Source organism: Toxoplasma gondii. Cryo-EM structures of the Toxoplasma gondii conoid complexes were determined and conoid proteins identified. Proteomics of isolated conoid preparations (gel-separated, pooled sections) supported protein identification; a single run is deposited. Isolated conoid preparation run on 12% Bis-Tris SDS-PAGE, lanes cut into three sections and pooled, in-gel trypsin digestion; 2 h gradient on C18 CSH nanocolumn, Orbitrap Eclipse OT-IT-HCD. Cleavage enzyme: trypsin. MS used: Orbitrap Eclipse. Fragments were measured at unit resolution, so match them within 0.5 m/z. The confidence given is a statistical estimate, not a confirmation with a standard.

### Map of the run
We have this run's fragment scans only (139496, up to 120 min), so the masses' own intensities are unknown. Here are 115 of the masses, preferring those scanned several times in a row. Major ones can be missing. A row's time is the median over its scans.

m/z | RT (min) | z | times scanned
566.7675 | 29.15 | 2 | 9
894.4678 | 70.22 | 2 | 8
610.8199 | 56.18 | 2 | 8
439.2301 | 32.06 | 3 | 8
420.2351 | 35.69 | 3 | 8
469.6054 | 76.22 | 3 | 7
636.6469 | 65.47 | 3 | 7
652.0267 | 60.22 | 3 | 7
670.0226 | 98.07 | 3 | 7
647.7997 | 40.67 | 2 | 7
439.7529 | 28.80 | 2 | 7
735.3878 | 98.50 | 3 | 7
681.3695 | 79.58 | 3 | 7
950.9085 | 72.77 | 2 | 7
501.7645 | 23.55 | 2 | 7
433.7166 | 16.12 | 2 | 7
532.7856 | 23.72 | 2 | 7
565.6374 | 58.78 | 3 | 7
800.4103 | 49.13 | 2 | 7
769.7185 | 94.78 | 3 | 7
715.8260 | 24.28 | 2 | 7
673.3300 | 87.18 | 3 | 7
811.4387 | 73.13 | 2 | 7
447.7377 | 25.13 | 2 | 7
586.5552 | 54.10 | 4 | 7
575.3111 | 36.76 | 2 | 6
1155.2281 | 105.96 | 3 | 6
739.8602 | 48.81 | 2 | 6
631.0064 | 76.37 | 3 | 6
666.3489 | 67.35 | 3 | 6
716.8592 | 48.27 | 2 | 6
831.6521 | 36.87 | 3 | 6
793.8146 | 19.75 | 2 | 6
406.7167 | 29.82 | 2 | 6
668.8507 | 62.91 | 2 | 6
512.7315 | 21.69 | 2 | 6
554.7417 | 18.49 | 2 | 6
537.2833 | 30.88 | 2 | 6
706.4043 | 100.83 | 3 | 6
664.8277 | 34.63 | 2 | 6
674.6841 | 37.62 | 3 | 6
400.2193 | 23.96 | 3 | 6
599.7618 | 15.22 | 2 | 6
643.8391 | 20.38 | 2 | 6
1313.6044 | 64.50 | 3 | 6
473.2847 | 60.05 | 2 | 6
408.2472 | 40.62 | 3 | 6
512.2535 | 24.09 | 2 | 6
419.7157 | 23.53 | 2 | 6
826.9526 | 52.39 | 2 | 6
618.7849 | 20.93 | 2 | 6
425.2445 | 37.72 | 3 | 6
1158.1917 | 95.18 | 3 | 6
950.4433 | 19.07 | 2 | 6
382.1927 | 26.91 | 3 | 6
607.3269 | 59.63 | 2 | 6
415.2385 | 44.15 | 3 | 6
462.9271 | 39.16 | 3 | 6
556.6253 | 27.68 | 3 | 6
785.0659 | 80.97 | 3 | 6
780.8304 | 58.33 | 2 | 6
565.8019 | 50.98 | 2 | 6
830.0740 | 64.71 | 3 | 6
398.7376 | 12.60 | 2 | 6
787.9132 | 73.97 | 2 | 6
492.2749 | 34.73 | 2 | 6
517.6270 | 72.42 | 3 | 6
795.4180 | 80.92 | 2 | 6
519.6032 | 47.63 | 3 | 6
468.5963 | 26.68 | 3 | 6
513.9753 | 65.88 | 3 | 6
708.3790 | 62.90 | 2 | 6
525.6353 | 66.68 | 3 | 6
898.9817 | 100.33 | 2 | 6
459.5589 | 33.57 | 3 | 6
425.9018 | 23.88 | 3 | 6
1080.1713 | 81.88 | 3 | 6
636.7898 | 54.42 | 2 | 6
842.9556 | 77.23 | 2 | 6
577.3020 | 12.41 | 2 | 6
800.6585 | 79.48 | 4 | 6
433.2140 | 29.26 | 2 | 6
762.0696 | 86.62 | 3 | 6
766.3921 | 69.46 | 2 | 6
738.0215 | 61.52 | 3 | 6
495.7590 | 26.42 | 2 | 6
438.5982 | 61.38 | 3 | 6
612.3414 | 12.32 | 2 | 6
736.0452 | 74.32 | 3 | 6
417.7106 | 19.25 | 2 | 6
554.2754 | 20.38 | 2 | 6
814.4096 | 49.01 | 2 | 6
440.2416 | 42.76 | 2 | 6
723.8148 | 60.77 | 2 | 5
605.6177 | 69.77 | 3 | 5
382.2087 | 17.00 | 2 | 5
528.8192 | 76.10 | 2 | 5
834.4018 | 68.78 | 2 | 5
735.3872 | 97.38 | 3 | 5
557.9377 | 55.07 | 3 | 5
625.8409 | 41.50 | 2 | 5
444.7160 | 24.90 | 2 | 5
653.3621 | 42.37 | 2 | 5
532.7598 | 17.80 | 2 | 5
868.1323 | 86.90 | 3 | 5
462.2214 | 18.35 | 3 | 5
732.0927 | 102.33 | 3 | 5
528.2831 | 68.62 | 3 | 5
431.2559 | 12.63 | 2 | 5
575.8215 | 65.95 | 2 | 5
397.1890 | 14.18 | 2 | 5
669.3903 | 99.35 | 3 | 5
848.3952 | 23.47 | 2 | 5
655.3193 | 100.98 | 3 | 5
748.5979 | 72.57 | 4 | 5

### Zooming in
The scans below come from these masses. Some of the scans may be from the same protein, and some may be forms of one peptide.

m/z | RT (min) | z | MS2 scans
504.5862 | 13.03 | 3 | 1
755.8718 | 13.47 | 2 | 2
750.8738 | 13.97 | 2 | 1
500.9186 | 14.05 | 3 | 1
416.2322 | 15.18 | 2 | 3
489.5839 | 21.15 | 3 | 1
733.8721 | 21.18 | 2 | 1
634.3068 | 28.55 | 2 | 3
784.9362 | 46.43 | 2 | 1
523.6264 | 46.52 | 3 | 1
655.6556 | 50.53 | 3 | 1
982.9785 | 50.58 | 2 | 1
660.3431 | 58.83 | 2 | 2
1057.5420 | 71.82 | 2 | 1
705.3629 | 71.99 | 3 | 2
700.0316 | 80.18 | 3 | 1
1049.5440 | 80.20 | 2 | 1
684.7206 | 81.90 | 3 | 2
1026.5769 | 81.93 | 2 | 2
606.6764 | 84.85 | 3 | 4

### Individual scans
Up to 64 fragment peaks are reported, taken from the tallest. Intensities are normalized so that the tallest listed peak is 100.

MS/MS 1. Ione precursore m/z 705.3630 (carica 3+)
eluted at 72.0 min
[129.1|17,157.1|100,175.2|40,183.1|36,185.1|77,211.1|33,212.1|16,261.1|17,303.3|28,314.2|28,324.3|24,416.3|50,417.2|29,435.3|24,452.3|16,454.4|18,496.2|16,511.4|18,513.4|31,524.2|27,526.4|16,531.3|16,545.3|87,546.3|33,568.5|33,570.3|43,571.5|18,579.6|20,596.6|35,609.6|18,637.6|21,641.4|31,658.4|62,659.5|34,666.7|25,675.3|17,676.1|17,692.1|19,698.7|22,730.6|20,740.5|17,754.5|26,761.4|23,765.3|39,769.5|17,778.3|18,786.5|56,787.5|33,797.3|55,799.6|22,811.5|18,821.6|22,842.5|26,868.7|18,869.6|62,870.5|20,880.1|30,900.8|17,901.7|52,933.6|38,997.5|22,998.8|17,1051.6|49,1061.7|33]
Fragment ions:
mz,ion
157.1,a2 or y1-H2O
175.2,y1
185.1,b2
303.3,y2
314.2,b3
416.3,y3
454.4,b8-H2O++
524.2,b5
531.3,y8++
545.3,y4
546.3,y4 M+1
658.4,y5
659.5,y5 M+1
675.3,y10++
769.5,y6-NH3
786.5,y6
787.5,y6 M+1
933.6,y7
1061.7,y8
Peptide: ALEPLLQC[+57.0215]QQM[+15.9949]QLELQR, probability 0.99
From: Apicomplexan specific, related protein (TGRH88_043580, A0A7J6K1F3)

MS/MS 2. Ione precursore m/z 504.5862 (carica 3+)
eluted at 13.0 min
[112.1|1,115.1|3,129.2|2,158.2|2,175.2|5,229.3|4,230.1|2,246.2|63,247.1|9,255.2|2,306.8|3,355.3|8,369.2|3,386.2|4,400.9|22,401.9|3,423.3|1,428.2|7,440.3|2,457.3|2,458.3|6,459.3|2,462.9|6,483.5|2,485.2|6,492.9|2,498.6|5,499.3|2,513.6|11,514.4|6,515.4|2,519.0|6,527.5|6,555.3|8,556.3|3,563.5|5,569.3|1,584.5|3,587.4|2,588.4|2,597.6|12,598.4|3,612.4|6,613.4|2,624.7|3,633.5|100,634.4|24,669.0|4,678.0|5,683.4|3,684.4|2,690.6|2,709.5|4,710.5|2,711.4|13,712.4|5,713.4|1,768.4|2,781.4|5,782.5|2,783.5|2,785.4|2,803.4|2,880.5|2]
Fragment ions:
mz,ion
115.1,b2
158.2,y1-NH3
175.2,y1
246.2,y2
369.2,b4-NH3
386.2,b4
400.9,y7++
440.3,y4-H2O
458.3,y4
459.3,y4 M+1
462.9,b9++
485.2,b5
513.6,y9++
527.5,b10++
563.5,y10++
587.4,y5
633.5,b12++
669.0,b13++
711.4,b7
712.4,b7 M+1
768.4,b8
Peptide: GGDRVPEGREPDAR selected as M+1, probability 0.99
From: Apicomplexan specific, related protein (TGRH88_043580, A0A7J6K1F3)

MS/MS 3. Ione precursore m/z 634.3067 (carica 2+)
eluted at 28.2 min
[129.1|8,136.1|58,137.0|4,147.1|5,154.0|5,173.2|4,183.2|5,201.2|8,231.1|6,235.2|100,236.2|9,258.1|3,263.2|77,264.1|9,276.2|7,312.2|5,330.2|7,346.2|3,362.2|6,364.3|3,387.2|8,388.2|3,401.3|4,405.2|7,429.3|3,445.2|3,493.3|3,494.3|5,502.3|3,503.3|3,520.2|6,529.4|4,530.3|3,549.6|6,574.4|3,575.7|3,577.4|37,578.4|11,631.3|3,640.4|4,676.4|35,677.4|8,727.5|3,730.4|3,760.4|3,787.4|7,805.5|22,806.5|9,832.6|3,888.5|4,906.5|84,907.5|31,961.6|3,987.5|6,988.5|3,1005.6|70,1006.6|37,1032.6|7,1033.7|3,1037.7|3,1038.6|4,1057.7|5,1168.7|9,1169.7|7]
Fragment ions:
mz,ion
129.1,y1-H2O
136.1,imm(Y)
147.1,y1
235.2,a2
263.2,b2
276.2,y2
362.2,b3
387.2,y3-H2O
405.2,y3
502.3,y4-H2O
520.2,y4
574.4,b5-H2O
577.4,y5
578.4,y5 M+1
676.4,y6
677.4,y6 M+1
730.4,b7-H2O
787.4,y7-H2O
805.5,y7
806.5,y7 M+1
888.5,y8-H2O
906.5,y8
907.5,y8 M+1
987.5,y9-H2O
1005.6,y9
1006.6,y9 M+1
1168.7,y10
1169.7,y10 M+1
Peptide: VYVTEVGDEEK, probability 0.99
From: Apicomplexan specific, related protein (TGRH88_043580, A0A7J6K1F3)

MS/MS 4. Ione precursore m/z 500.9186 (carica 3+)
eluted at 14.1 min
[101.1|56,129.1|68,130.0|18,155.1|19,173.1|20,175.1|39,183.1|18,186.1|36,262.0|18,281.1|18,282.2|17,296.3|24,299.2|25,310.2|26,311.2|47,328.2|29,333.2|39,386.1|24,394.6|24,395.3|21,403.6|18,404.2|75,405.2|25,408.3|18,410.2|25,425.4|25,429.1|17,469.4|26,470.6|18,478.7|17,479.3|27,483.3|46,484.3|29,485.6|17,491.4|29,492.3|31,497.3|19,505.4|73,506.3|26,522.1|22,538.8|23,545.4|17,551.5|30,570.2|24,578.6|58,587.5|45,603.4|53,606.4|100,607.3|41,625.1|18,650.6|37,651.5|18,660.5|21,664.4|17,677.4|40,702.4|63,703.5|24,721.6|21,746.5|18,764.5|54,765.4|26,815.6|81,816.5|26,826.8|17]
Fragment ions:
mz,ion
101.1,a1
175.1,y1
183.1,b2-NH3
310.2,b3-H2O
311.2,b3-NH3
328.2,b3
333.2,y3
404.2,y4
405.2,y4 M+1
408.3,b4-NH3
425.4,b4
505.4,y5
506.3,y5 M+1
538.8,y11++
587.5,y12++
606.4,y6
607.3,y6 M+1
677.4,y7
764.5,y8
765.4,y8 M+1
Peptide: QAQPPSQSATTAASR, probability 0.99
From: Apicomplexan specific, related protein (TGRH88_043580, A0A7J6K1F3)

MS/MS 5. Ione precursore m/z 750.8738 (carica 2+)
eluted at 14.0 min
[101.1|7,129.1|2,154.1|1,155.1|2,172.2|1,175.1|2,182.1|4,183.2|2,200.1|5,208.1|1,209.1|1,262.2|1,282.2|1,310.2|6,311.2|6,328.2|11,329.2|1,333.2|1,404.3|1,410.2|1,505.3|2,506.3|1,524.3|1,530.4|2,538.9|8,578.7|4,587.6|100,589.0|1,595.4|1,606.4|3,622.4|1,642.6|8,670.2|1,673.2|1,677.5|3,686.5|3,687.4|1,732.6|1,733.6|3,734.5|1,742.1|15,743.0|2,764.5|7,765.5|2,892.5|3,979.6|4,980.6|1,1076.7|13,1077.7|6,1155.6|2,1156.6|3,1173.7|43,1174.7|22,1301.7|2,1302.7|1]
The same neutral mass as scan 4, in a different charge state and at about the same time. The peaks in common include scan 4's b3, y3, y4, y6, y7, y8, y11++ and y12++.
Fragment ions:
mz,ion
101.1,a1
182.1,b2-H2O
200.1,b2
310.2,b3-H2O
328.2,b3
333.2,y3
404.3,y4
538.9,y11++
587.6,y12++
606.4,y6
642.6,y13-H2O++
677.5,y7
742.1,parent-H2O++
764.5,y8
765.5,y8 M+1
892.5,y9
1076.7,y11
1077.7,y11 M+1
1156.6,y12-NH3
1173.7,y12
1174.7,y12 M+1
1301.7,y13
1302.7,y13 M+1
Peptide: QAQPPSQSATTAASR, probability 0.99
From: Apicomplexan specific, related protein (TGRH88_043580, A0A7J6K1F3)

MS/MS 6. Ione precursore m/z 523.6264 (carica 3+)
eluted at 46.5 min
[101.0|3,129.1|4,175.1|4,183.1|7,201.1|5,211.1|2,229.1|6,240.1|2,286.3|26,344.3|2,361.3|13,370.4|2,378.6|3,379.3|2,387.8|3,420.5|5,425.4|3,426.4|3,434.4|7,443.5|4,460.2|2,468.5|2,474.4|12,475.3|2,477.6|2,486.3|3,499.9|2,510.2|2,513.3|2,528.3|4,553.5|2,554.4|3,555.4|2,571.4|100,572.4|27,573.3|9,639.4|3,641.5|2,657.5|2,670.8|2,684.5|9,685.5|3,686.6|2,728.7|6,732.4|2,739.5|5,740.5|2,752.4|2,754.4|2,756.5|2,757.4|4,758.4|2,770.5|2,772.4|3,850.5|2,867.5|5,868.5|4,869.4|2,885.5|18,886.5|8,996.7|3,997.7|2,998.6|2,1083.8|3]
Fragment ions:
mz,ion
175.1,y1
201.1,a2
229.1,b2
286.3,y5++
361.3,y3
443.5,b8++
474.4,y4
475.3,y4 M+1
486.3,b4
499.9,b9++
554.4,y5-NH3
571.4,y5
572.4,y5 M+1
684.5,y6
685.5,y6 M+1
757.4,b7
758.4,b7 M+1
867.5,b8-H2O
885.5,b8
886.5,b8 M+1
996.7,y9
997.7,y9 M+1
998.6,b9
Peptide: LDEKSPSQLPISVR, probability 0.99
From: Apicomplexan specific, related protein (TGRH88_043580, A0A7J6K1F3)

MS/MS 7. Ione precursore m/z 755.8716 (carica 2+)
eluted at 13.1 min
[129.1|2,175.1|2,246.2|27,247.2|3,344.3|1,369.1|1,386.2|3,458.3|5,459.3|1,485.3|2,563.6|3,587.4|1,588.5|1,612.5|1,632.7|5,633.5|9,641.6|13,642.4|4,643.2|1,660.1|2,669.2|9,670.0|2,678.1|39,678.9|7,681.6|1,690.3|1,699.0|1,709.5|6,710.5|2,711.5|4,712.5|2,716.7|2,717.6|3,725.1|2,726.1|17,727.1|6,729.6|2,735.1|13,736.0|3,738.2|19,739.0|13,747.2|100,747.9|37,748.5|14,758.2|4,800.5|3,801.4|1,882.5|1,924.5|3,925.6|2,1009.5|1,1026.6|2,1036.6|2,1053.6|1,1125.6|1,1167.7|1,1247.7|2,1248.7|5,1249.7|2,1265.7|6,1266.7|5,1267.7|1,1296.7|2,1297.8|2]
Fragment ions:
mz,ion
175.1,y1
246.2,y2
386.2,b4
458.3,y4
459.3,y4 M+1
563.6,y10++
633.5,b12++
641.6,y11++
669.2,b13++
711.5,b7
712.5,b7 M+1
747.2,parent-H2O++
800.5,y7
801.4,y7 M+1
924.5,b9
925.6,b9 M+1
1247.7,b12-H2O
1248.7,b12-NH3
1249.7,b12-NH3 M+1
1265.7,b12
1266.7,b12 M+1
Peptide: GGDRVPEGREPDAR, probability 0.99
From: Apicomplexan specific, related protein (TGRH88_043580, A0A7J6K1F3)

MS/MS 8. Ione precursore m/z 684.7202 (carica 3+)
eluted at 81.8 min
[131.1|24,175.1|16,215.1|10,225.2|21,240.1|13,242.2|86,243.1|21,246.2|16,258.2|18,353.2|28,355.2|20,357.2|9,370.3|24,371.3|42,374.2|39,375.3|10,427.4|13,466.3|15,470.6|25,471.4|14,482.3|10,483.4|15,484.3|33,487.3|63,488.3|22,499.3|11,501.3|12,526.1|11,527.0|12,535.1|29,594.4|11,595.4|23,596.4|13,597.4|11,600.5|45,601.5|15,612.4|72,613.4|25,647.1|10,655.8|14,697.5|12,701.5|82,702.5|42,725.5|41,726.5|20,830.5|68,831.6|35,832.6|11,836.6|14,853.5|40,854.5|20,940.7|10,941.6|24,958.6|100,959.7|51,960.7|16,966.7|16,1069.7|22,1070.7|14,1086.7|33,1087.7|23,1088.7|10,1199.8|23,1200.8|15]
Fragment ions:
mz,ion
175.1,y1
225.2,b2-NH3
242.2,b2
246.2,y2
355.2,b3
357.2,y3-NH3
374.2,y3
375.3,y3 M+1
466.3,b4-H2O
484.3,b4
487.3,y4
488.3,y4 M+1
594.4,b5-H2O
595.4,b5-NH3
600.5,y5 or y10++
612.4,b5
613.4,b5 M+1
697.5,a6
701.5,y6
702.5,y6 M+1
725.5,b6
726.5,b6 M+1
830.5,y7
831.6,y7 M+1
836.6,b7-NH3
853.5,b7
854.5,b7 M+1
941.6,y8-NH3
958.6,y8
959.7,y8 M+1
966.7,b8
1086.7,y9
1087.7,y9 M+1
1199.8,y10
1200.8,y10 M+1
Peptide: LQLEQIQLQQETLLQAR, probability 0.99
From: Apicomplexan specific, related protein (TGRH88_043580, A0A7J6K1F3)

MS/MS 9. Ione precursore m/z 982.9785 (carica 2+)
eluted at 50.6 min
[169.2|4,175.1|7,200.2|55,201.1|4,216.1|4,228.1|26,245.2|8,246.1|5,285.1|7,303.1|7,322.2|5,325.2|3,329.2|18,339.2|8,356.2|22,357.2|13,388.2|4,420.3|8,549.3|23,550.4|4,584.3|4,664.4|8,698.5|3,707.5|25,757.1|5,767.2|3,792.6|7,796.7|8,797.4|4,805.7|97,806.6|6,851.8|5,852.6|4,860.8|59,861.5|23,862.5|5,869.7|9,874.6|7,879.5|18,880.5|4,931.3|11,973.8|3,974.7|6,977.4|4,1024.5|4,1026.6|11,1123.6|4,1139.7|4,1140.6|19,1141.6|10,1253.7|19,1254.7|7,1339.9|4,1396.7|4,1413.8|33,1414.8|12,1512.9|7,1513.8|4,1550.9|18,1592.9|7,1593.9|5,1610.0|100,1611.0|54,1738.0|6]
Fragment ions:
mz,ion
175.1,y1
200.2,a2
228.1,b2
339.2,b3-NH3
356.2,b3
420.3,y4
549.3,y5
550.4,y5 M+1
664.4,y6
698.5,y12-H2O++
707.5,y12++
757.1,y13++
792.6,y7
797.4,a7
805.7,y14++
860.8,b15++ or y15-H2O++
861.5,y8-H2O
869.7,y15++
879.5,y8
880.5,y8 M+1
1026.6,y9
1123.6,y10-NH3
1140.6,y10
1141.6,y10 M+1
1253.7,y11
1254.7,y11 M+1
1396.7,y12-NH3
1413.8,y12
1414.8,y12 M+1
1512.9,y13
1513.8,y13 M+1
1592.9,y14-NH3
1593.9,y14-NH3 M+1
1610.0,y14
1611.0,y14 M+1
1738.0,y15
Peptide: NIQPVC[+57.0215]LNFSKDESSAR, probability 0.99
From: Apicomplexan specific, related protein (TGRH88_043580, A0A7J6K1F3)

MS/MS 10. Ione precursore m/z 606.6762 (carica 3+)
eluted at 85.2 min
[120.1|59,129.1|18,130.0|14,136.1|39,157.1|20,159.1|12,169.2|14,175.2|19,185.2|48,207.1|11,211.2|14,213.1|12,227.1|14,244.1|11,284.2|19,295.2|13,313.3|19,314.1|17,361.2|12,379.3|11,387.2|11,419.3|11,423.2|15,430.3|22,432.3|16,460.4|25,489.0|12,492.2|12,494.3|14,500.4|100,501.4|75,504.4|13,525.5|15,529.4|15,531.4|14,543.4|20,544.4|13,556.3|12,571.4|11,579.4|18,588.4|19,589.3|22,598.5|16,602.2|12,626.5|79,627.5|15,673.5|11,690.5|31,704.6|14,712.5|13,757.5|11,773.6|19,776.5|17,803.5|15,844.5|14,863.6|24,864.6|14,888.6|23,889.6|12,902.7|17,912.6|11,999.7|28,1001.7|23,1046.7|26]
Fragment ions:
mz,ion
120.1,imm(F)
157.1,a2 or y1-H2O
175.2,y1
185.2,b2
284.2,b3
432.3,y4 or y9++
525.5,y11++
531.4,y5
776.5,y8
863.6,y9
864.6,y9 M+1
Peptide: LAVVPAFASVSSSAVSGLR, probability 0.99
From: Apicomplexan specific, related protein (TGRH88_043580, A0A7J6K1F3)

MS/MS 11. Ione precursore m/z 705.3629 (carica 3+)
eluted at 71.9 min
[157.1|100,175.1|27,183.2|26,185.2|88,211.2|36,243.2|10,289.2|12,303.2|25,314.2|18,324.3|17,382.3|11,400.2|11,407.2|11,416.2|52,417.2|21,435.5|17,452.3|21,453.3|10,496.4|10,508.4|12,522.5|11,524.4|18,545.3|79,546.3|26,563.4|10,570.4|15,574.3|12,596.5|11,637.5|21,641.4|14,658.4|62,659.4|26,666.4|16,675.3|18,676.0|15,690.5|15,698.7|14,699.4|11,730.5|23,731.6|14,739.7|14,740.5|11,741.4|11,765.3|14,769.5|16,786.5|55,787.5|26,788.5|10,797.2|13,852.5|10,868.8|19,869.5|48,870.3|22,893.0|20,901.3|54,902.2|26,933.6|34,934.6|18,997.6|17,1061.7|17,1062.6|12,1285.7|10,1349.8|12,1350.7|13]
The same precursor as scan 1 and at about the same time. The peaks in common include that scan's y2, y3, y4, y5, y6, y7, y8 and y10++.
Fragment ions:
mz,ion
157.1,y1-H2O or a2
175.1,y1
185.2,b2
303.2,y2
314.2,b3
416.2,y3
496.4,a5
522.5,y8-H2O++
524.4,b5
545.3,y4
546.3,y4 M+1
637.5,b6
641.4,y5-NH3
658.4,y5
659.4,y5 M+1
675.3,y10++
730.5,y11-H2O++
739.7,y11++
769.5,y6-NH3
786.5,y6
787.5,y6 M+1
852.5,y13++
901.3,y14++
933.6,y7
934.6,y7 M+1
1061.7,y8
1062.6,y8 M+1
1349.8,y10
Peptide: ALEPLLQC[+57.0215]QQM[+15.9949]QLELQR, probability 0.99
From: Apicomplexan specific, related protein (TGRH88_043580, A0A7J6K1F3)

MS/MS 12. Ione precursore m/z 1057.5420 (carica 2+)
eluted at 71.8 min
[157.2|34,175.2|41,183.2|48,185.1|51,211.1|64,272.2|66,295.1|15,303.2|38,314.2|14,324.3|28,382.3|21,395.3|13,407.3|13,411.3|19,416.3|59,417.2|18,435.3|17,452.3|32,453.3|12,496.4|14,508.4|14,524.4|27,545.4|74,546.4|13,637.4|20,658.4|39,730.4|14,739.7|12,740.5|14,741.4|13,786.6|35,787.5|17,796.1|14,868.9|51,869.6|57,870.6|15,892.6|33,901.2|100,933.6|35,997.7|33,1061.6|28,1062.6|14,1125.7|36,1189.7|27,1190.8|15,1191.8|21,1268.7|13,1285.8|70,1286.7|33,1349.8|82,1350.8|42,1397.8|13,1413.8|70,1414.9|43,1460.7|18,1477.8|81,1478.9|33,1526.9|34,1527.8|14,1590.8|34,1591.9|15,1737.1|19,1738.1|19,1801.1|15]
The same neutral mass as scan 1, at another charge and at about the same time. The peaks in common include that scan's y1, y2, y3, y4, y5, y6, y7 and y8.
Fragment ions:
mz,ion
157.2,a2 or y1-H2O
175.2,y1
185.1,b2
303.2,y2
314.2,b3
411.3,b4
416.3,y3
417.2,y3 M+1
496.4,a5
524.4,b5
545.4,y4
546.4,y4 M+1
637.4,b6
658.4,y5
730.4,y11-H2O++
739.7,y11++
786.6,y6
787.5,y6 M+1
796.1,y12++
901.2,y14++
933.6,y7
1061.6,y8
1062.6,y8 M+1
1189.7,y9
1190.8,y9 M+1
1349.8,y10
1350.8,y10 M+1
1460.7,y11-NH3
1477.8,y11
1478.9,y11 M+1
1590.8,y12
1591.9,y12 M+1
1801.1,y14
Peptide: ALEPLLQC[+57.0215]QQM[+15.9949]QLELQR, probability 0.99
From: Apicomplexan specific, related protein (TGRH88_043580, A0A7J6K1F3)

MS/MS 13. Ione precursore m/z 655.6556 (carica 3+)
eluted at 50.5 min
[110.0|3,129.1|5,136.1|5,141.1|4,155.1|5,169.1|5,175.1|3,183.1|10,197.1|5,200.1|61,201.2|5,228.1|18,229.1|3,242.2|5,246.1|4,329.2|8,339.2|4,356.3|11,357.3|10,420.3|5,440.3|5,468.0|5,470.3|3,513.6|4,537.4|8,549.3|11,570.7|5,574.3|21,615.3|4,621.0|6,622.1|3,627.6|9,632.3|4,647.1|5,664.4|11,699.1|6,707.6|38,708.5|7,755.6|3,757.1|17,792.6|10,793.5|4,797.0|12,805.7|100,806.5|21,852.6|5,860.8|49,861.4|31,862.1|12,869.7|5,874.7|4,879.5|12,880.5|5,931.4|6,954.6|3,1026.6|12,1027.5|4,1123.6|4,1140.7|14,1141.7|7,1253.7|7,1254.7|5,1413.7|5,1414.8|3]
The same neutral mass as scan 9, at another charge and at about the same time. The peaks in common include scan 9's y9, y10, y11, y12, y12++, y13++, y14++ and y15++.
Fragment ions:
mz,ion
175.1,y1
200.1,a2
228.1,b2
246.1,y2
339.2,b3-NH3
356.3,b3
420.3,y4
440.3,y8++
470.3,b8++
549.3,y5
627.6,y11++
664.4,y6
707.6,y12++
757.1,y13++
792.6,y7
793.5,y7 M+1
805.7,y14++
860.8,b15++
869.7,y15++
879.5,y8
880.5,y8 M+1
1026.6,y9
1027.5,y9 M+1
1123.6,y10-NH3
1140.7,y10
1141.7,y10 M+1
1253.7,y11
1254.7,y11 M+1
1413.7,y12
1414.8,y12 M+1
Peptide: NIQPVC[+57.0215]LNFSKDESSAR, probability 0.99
From: Apicomplexan specific, related protein (TGRH88_043580, A0A7J6K1F3)

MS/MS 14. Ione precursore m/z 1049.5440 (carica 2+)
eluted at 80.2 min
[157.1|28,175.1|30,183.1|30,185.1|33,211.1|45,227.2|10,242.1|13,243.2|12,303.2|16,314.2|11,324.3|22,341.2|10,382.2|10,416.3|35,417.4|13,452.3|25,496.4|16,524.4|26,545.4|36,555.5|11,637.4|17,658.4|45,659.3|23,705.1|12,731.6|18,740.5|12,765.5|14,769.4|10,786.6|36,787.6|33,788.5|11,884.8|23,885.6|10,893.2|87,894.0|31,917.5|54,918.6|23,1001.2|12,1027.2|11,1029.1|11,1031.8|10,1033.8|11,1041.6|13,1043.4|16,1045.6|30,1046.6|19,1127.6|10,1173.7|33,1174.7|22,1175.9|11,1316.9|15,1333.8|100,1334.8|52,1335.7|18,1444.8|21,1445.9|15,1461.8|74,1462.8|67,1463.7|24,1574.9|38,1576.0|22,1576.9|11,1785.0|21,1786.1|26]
Relative to scan 11, the neutral mass is about 15.99 Da lighter. Recurring here: scan 11's b5, b6, y1, y2, y3, y4, y5 and y6. Moved by the same mass, divided by the ion's charge: scan 11's y7 to 917.5, y8 to 1045.6, y10 to 1333.8, y11++ to 731.6, y14++ to 893.2.
Fragment ions:
mz,ion
157.1,a2 or y1-H2O
175.1,y1
185.1,b2
303.2,y2
314.2,b3
416.3,y3
417.4,y3 M+1
496.4,a5
524.4,b5
545.4,y4
637.4,b6
658.4,y5
659.3,y5 M+1
731.6,y11++
765.5,b7
769.4,y6-NH3
786.6,y6
893.2,y14++
917.5,y7
918.6,y7 M+1
1045.6,y8
1046.6,y8 M+1
1173.7,y9
1174.7,y9 M+1
1333.8,y10
1334.8,y10 M+1
1444.8,y11-NH3
1445.9,y11-NH3 M+1
1461.8,y11
1462.8,y11 M+1
1574.9,y12
1576.0,y12 M+1
1785.0,y14
1786.1,y14 M+1
Peptide: ALEPLLQC[+57.0215]QQMQLELQR, probability 0.99
From: Apicomplexan specific, related protein (TGRH88_043580, A0A7J6K1F3)

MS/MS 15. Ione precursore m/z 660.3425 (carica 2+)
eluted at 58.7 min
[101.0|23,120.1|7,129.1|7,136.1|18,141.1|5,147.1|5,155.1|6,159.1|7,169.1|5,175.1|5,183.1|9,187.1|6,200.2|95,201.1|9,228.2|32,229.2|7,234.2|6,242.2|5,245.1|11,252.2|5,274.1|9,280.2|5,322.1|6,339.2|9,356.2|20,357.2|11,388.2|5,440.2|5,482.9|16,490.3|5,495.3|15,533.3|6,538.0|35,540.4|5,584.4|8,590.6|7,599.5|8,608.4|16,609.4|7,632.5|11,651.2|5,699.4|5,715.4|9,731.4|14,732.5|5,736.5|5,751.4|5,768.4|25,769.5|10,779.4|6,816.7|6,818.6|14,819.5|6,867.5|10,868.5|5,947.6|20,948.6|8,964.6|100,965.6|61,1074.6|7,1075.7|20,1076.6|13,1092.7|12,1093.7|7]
Relative to scan 9, this peptide measures about 645.27 Da lighter. Recurring here: scan 9's b2 and b3. Moved by the same mass: that scan's y7 to 147.1 (y1 here), y8 to 234.2 (y2 here), y10 to 495.3 (y4 here), y11 to 608.4 (y5 here), y12 to 768.4 (y6 here).
Fragment ions:
mz,ion
120.1,imm(F)
129.1,y1-H2O
147.1,y1
200.2,a2
228.2,b2
234.2,y2
339.2,b3-NH3
356.2,b3
482.9,y8++
495.3,y4
538.0,y9-H2O++
608.4,y5
609.4,y5 M+1
751.4,y6-NH3
768.4,y6
769.5,y6 M+1
867.5,y7
868.5,y7 M+1
947.6,y8-NH3
948.6,y8-NH3 M+1
964.6,y8
965.6,y8 M+1
1074.6,y9-H2O
1075.7,y9-NH3
1076.6,y9-NH3 M+1
1092.7,y9
1093.7,y9 M+1
Peptide: NIQPVC[+57.0215]LNFSK, probability 0.99
From: Apicomplexan specific, related protein (TGRH88_043580, A0A7J6K1F3)

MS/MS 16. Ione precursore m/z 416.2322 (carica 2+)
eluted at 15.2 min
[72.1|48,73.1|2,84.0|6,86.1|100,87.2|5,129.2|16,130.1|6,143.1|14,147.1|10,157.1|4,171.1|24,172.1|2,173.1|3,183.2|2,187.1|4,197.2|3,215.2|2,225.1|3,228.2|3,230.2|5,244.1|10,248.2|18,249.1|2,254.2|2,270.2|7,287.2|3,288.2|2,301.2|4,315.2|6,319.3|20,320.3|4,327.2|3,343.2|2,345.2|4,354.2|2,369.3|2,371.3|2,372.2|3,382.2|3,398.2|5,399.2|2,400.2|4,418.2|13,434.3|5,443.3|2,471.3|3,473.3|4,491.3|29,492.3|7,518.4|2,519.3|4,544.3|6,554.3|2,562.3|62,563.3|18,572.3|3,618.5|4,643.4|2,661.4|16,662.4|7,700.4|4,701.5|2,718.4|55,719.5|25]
Fragment ions:
mz,ion
72.1,imm(V)
129.2,y1-H2O
143.1,a2
147.1,y1
171.1,b2
230.2,y2-H2O
248.2,y2
270.2,b3
301.2,y3-H2O
319.3,y3
398.2,b5
434.3,y4
473.3,y5-H2O
491.3,y5
492.3,y5 M+1
544.3,y6-H2O
562.3,y6
563.3,y6 M+1
643.4,y7-H2O
661.4,y7
662.4,y7 M+1
700.4,y8-H2O
718.4,y8
719.5,y8 M+1
Peptide: LGVAGDATK, probability 0.99
From: Apicomplexan specific, related protein (TGRH88_043580, A0A7J6K1F3)

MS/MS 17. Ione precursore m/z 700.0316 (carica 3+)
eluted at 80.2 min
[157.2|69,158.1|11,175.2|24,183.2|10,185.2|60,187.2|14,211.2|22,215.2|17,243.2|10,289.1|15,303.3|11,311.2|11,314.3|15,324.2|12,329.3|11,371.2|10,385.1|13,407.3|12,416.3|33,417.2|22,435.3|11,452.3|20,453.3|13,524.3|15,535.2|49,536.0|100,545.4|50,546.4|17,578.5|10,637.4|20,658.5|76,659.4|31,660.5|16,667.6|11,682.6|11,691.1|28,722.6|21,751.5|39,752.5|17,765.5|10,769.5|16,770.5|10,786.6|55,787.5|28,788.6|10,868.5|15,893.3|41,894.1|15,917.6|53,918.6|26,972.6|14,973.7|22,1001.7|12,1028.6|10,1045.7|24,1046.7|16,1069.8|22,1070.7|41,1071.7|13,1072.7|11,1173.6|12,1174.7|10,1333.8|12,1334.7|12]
The same neutral mass as scan 14, in a different charge state and at about the same time. Recurring here: scan 14's y4, y5, y6, y7, y8, y9, y10 and y14++.
Fragment ions:
mz,ion
157.2,y1-H2O or a2
175.2,y1
185.2,b2
303.3,y2
314.3,b3
416.3,y3
524.3,b5
545.4,y4
546.4,y4 M+1
578.5,y9-H2O++
637.4,b6
658.5,y5
659.4,y5 M+1
667.6,y10++
722.6,y11-H2O++
765.5,b7
769.5,y6-NH3
770.5,y6-NH3 M+1
786.6,y6
787.5,y6 M+1
893.3,y14++
917.6,y7
918.6,y7 M+1
1028.6,y8-NH3
1045.7,y8
1046.7,y8 M+1
1173.6,y9
1174.7,y9 M+1
1333.8,y10
1334.7,y10 M+1
Peptide: ALEPLLQC[+57.0215]QQMQLELQR, probability 0.99
From: Apicomplexan specific, related protein (TGRH88_043580, A0A7J6K1F3)

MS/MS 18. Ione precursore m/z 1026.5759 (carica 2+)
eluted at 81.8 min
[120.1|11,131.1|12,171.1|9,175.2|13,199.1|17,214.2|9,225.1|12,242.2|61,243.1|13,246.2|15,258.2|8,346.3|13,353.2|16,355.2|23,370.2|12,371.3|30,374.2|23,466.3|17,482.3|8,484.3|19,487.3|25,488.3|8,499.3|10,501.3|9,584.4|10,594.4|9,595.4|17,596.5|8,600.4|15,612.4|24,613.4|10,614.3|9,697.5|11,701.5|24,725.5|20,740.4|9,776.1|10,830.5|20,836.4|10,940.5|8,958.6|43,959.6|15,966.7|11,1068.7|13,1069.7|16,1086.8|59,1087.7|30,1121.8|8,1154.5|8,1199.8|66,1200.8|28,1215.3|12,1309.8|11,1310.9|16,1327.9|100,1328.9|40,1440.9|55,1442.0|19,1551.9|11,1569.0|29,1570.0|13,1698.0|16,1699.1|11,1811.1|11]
Same neutral mass as scan 8, at another charge and at about the same time. Recurring here: scan 8's y2, y3, y4, y6, y7, y8, y9 and y10.
Fragment ions:
mz,ion
175.2,y1
214.2,a2
225.1,b2-NH3
242.2,b2
246.2,y2
355.2,b3
374.2,y3
466.3,b4-H2O
484.3,b4
487.3,y4
488.3,y4 M+1
584.4,a5
594.4,b5-H2O
595.4,b5-NH3
596.5,b5-NH3 M+1
600.4,y5
612.4,b5
613.4,b5 M+1
697.5,a6
701.5,y6
725.5,b6
776.1,y13-H2O++
830.5,y7
836.4,b7-NH3
958.6,y8
959.6,y8 M+1
966.7,b8
1068.7,y9-H2O
1069.7,y9-NH3
1086.8,y9
1087.7,y9 M+1
1199.8,y10
1200.8,y10 M+1
1309.8,y11-H2O
1310.9,y11-NH3
1327.9,y11
1328.9,y11 M+1
1440.9,y12
1442.0,y12 M+1
1551.9,y13-NH3
1569.0,y13
1570.0,y13 M+1
1698.0,y14
1699.1,y14 M+1
1811.1,y15
Peptide: LQLEQIQLQQETLLQAR, probability 0.99
From: Apicomplexan specific, related protein (TGRH88_043580, A0A7J6K1F3)

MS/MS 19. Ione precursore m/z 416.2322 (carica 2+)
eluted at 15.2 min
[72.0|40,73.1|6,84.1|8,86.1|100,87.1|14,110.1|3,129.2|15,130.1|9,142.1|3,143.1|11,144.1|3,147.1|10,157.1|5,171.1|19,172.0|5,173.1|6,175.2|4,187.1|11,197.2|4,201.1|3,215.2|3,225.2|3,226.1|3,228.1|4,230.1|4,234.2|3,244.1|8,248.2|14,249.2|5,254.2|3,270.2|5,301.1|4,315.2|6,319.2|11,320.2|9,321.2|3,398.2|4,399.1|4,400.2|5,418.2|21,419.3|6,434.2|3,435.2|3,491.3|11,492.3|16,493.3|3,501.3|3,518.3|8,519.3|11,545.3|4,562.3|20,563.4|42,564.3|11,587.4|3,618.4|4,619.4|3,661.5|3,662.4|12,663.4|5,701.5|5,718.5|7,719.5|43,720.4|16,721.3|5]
The same precursor as scan 16 and at about the same time. Recurring here: scan 16's b5, y1, y2, y3, y4, y5, y6 and y7.
Fragment ions:
mz,ion
72.0,imm(V)
129.2,y1-H2O
143.1,a2
147.1,y1
171.1,b2
230.1,y2-H2O
248.2,y2
270.2,b3
319.2,y3
398.2,b5
434.2,y4
491.3,y5
545.3,y6-NH3
562.3,y6
661.5,y7
Peptide: LGVAGDATK, probability 0.99
From: Apicomplexan specific, related protein (TGRH88_043580, A0A7J6K1F3)

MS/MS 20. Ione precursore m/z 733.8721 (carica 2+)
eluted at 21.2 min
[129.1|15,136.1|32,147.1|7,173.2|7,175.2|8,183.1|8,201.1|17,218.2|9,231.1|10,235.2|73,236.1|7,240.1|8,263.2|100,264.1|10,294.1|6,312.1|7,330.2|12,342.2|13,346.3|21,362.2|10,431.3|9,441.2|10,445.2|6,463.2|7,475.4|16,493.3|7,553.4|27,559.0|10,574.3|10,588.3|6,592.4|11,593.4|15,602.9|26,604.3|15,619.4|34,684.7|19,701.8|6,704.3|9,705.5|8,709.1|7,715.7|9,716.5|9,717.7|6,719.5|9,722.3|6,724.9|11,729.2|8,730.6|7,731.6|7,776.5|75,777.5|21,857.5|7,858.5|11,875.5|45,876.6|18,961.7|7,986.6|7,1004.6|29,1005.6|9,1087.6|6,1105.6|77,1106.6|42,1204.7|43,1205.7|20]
Compared with scan 3, the neutral mass is about 199.13 Da heavier. Shared peaks include scan 3's b2, b3 and y1. Moved by the same mass: that scan's y2 to 475.4 (y4 here), y3 to 604.3 (y5 here), y4 to 719.5 (y6 here), y5 to 776.5 (y7 here), y6 to 875.5 (y8 here).
Fragment ions:
mz,ion
129.1,y1-H2O
136.1,imm(Y)
147.1,y1
201.1,y2-NH3
218.2,y2
235.2,a2
263.2,b2
346.3,y3
362.2,b3
445.2,b4-H2O
463.2,b4
475.4,y4
553.4,y10++
574.3,b5-H2O
592.4,b5
602.9,y11++
604.3,y5
684.7,y12++
719.5,y6
724.9,parent-H2O++
730.6,b7-H2O
776.5,y7
777.5,y7 M+1
857.5,y8-H2O
858.5,y8-NH3
875.5,y8
876.6,y8 M+1
986.6,y9-H2O
1004.6,y9
1005.6,y9 M+1
1087.6,y10-H2O
1105.6,y10
1106.6,y10 M+1
1204.7,y11
1205.7,y11 M+1
Peptide: VYVTEVGDEEKAK, probability 0.99
From: Apicomplexan specific, related protein (TGRH88_043580, A0A7J6K1F3)

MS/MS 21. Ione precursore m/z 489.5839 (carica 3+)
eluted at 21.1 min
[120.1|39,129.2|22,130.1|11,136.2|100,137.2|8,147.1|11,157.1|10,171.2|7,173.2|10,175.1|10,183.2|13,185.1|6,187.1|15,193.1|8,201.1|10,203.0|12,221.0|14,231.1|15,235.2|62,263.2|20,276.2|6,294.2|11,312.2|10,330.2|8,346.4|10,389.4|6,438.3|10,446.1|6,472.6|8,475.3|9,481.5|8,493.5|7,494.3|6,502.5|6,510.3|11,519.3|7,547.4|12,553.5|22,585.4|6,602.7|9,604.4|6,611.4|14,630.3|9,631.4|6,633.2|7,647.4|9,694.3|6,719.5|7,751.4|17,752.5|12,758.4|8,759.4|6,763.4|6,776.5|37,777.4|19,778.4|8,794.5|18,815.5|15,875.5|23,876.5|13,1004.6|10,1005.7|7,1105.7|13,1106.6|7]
Same neutral mass as scan 20, in a different charge state and at about the same time. Recurring here: scan 20's y4, y5, y6, y7, y8, y9, y10 and y10++.
Fragment ions:
mz,ion
129.2,y1-H2O
136.2,imm(Y)
147.1,y1
235.2,a2
263.2,b2
346.4,b6++ or y3
438.3,y8++
475.3,y4
553.5,y10++
604.4,y5
719.5,y6
758.4,y7-H2O
776.5,y7
777.4,y7 M+1
875.5,y8
876.5,y8 M+1
1004.6,y9
1005.7,y9 M+1
1105.7,y10
1106.6,y10 M+1
Peptide: VYVTEVGDEEKAK, probability 0.99
From: Apicomplexan specific, related protein (TGRH88_043580, A0A7J6K1F3)

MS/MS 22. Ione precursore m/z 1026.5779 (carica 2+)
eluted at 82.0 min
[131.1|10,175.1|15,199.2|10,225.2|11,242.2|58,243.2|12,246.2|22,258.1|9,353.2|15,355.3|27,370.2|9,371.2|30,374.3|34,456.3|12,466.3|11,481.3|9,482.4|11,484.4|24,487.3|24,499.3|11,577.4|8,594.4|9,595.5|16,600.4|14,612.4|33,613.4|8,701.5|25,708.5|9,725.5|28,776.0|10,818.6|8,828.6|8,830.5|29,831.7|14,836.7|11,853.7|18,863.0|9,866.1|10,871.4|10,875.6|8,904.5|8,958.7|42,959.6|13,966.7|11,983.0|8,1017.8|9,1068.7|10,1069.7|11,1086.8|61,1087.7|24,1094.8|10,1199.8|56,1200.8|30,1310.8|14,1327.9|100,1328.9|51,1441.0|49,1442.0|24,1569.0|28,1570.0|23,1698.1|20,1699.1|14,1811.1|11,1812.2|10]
The same neutral mass as scan 8, in a different charge state and at about the same time. The peaks in common include scan 8's y2, y3, y4, y6, y7, y8, y9 and y10.
Fragment ions:
mz,ion
175.1,y1
225.2,b2-NH3
242.2,b2
246.2,y2
355.3,b3
374.3,y3
456.3,a4
466.3,b4-H2O
484.4,b4
487.3,y4
594.4,b5-H2O
595.5,b5-NH3
600.4,y5
612.4,b5
613.4,b5 M+1
701.5,y6
708.5,b6-NH3
725.5,b6
830.5,y7
836.7,b7-NH3
853.7,b7
958.7,y8
959.6,y8 M+1
966.7,b8
1017.8,parent-H2O++
1068.7,y9-H2O
1069.7,y9-NH3
1086.8,y9
1087.7,y9 M+1
1094.8,b9
1199.8,y10
1200.8,y10 M+1
1310.8,y11-NH3
1327.9,y11
1328.9,y11 M+1
1441.0,y12
1442.0,y12 M+1
1569.0,y13
1570.0,y13 M+1
1698.1,y14
1699.1,y14 M+1
1811.1,y15
1812.2,y15 M+1
Peptide: LQLEQIQLQQETLLQAR, probability 0.99
From: Apicomplexan specific, related protein (TGRH88_043580, A0A7J6K1F3)

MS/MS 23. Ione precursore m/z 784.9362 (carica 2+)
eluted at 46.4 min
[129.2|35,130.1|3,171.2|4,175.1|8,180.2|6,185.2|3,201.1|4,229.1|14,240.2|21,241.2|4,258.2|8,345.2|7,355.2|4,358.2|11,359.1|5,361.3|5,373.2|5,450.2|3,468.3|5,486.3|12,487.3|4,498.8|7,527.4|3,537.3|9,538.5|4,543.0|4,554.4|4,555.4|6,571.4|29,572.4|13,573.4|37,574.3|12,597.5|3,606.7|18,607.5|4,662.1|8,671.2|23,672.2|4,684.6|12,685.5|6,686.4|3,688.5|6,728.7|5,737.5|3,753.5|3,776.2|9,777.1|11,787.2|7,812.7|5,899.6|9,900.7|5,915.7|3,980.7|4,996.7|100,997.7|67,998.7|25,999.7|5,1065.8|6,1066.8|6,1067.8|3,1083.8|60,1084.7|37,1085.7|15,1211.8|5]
Same neutral mass as scan 6, at another charge and at about the same time. Shared peaks include scan 6's b2, b4, y1, y3, y5, y6 and y9.
Fragment ions:
mz,ion
175.1,y1
201.1,a2
229.1,b2
358.2,b3
361.3,y3
468.3,b4-H2O
486.3,b4
487.3,b4 M+1
554.4,y5-NH3
555.4,b5-H2O
571.4,y5
572.4,y5 M+1
573.4,b5
574.3,b5 M+1
606.7,y11++
671.2,y12++
684.6,y6
685.5,y6 M+1
776.2,parent-H2O++
812.7,y7
899.6,y8
900.7,y8 M+1
980.7,b9-H2O
996.7,y9
997.7,y9 M+1
1065.8,y10-H2O
1083.8,y10
1084.7,y10 M+1
1211.8,y11
Peptide: LDEKSPSQLPISVR, probability 0.99
From: Apicomplexan specific, related protein (TGRH88_043580, A0A7J6K1F3)

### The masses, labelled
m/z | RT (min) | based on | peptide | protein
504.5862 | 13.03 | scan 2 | GGDRVPEGREPDAR selected as M+1 | Apicomplexan specific, related protein (A0A7J6K1F3)
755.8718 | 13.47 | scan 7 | GGDRVPEGREPDAR | Apicomplexan specific, related protein (A0A7J6K1F3)
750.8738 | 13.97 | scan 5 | QAQPPSQSATTAASR | Apicomplexan specific, related protein (A0A7J6K1F3)
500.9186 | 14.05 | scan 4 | QAQPPSQSATTAASR | Apicomplexan specific, related protein (A0A7J6K1F3)
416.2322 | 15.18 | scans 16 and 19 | LGVAGDATK | Apicomplexan specific, related protein (A0A7J6K1F3)
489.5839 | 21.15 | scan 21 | VYVTEVGDEEKAK | Apicomplexan specific, related protein (A0A7J6K1F3)
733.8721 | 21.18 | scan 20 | VYVTEVGDEEKAK | Apicomplexan specific, related protein (A0A7J6K1F3)
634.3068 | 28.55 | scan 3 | VYVTEVGDEEK | Apicomplexan specific, related protein (A0A7J6K1F3)
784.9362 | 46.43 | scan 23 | LDEKSPSQLPISVR | Apicomplexan specific, related protein (A0A7J6K1F3)
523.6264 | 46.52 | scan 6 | LDEKSPSQLPISVR | Apicomplexan specific, related protein (A0A7J6K1F3)
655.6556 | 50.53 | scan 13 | NIQPVC[+57.0215]LNFSKDESSAR | Apicomplexan specific, related protein (A0A7J6K1F3)
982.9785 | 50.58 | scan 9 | NIQPVC[+57.0215]LNFSKDESSAR | Apicomplexan specific, related protein (A0A7J6K1F3)
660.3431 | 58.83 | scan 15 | NIQPVC[+57.0215]LNFSK | Apicomplexan specific, related protein (A0A7J6K1F3)
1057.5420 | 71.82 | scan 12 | ALEPLLQC[+57.0215]QQM[+15.9949]QLELQR | Apicomplexan specific, related protein (A0A7J6K1F3)
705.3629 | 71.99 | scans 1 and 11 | ALEPLLQC[+57.0215]QQM[+15.9949]QLELQR | Apicomplexan specific, related protein (A0A7J6K1F3)
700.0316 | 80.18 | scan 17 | ALEPLLQC[+57.0215]QQMQLELQR | Apicomplexan specific, related protein (A0A7J6K1F3)
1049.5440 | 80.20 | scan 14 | ALEPLLQC[+57.0215]QQMQLELQR | Apicomplexan specific, related protein (A0A7J6K1F3)
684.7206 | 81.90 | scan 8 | LQLEQIQLQQETLLQAR | Apicomplexan specific, related protein (A0A7J6K1F3)
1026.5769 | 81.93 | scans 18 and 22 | LQLEQIQLQQETLLQAR | Apicomplexan specific, related protein (A0A7J6K1F3)
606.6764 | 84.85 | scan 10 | LAVVPAFASVSSSAVSGLR | Apicomplexan specific, related protein (A0A7J6K1F3)

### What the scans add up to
- Scans 1, 2, 3, 4, 5, 6, 7, 8, 9, 10, 11, 12, 13, 14, 15, 16, 17, 18, 19, 20, 21, 22 and 23: 11 peptides of Apicomplexan specific, related protein (TGRH88_043580, A0A7J6K1F3). These scans cover residues 622-640, 652-665, 672-710 and 720-782 of its 1003 residues.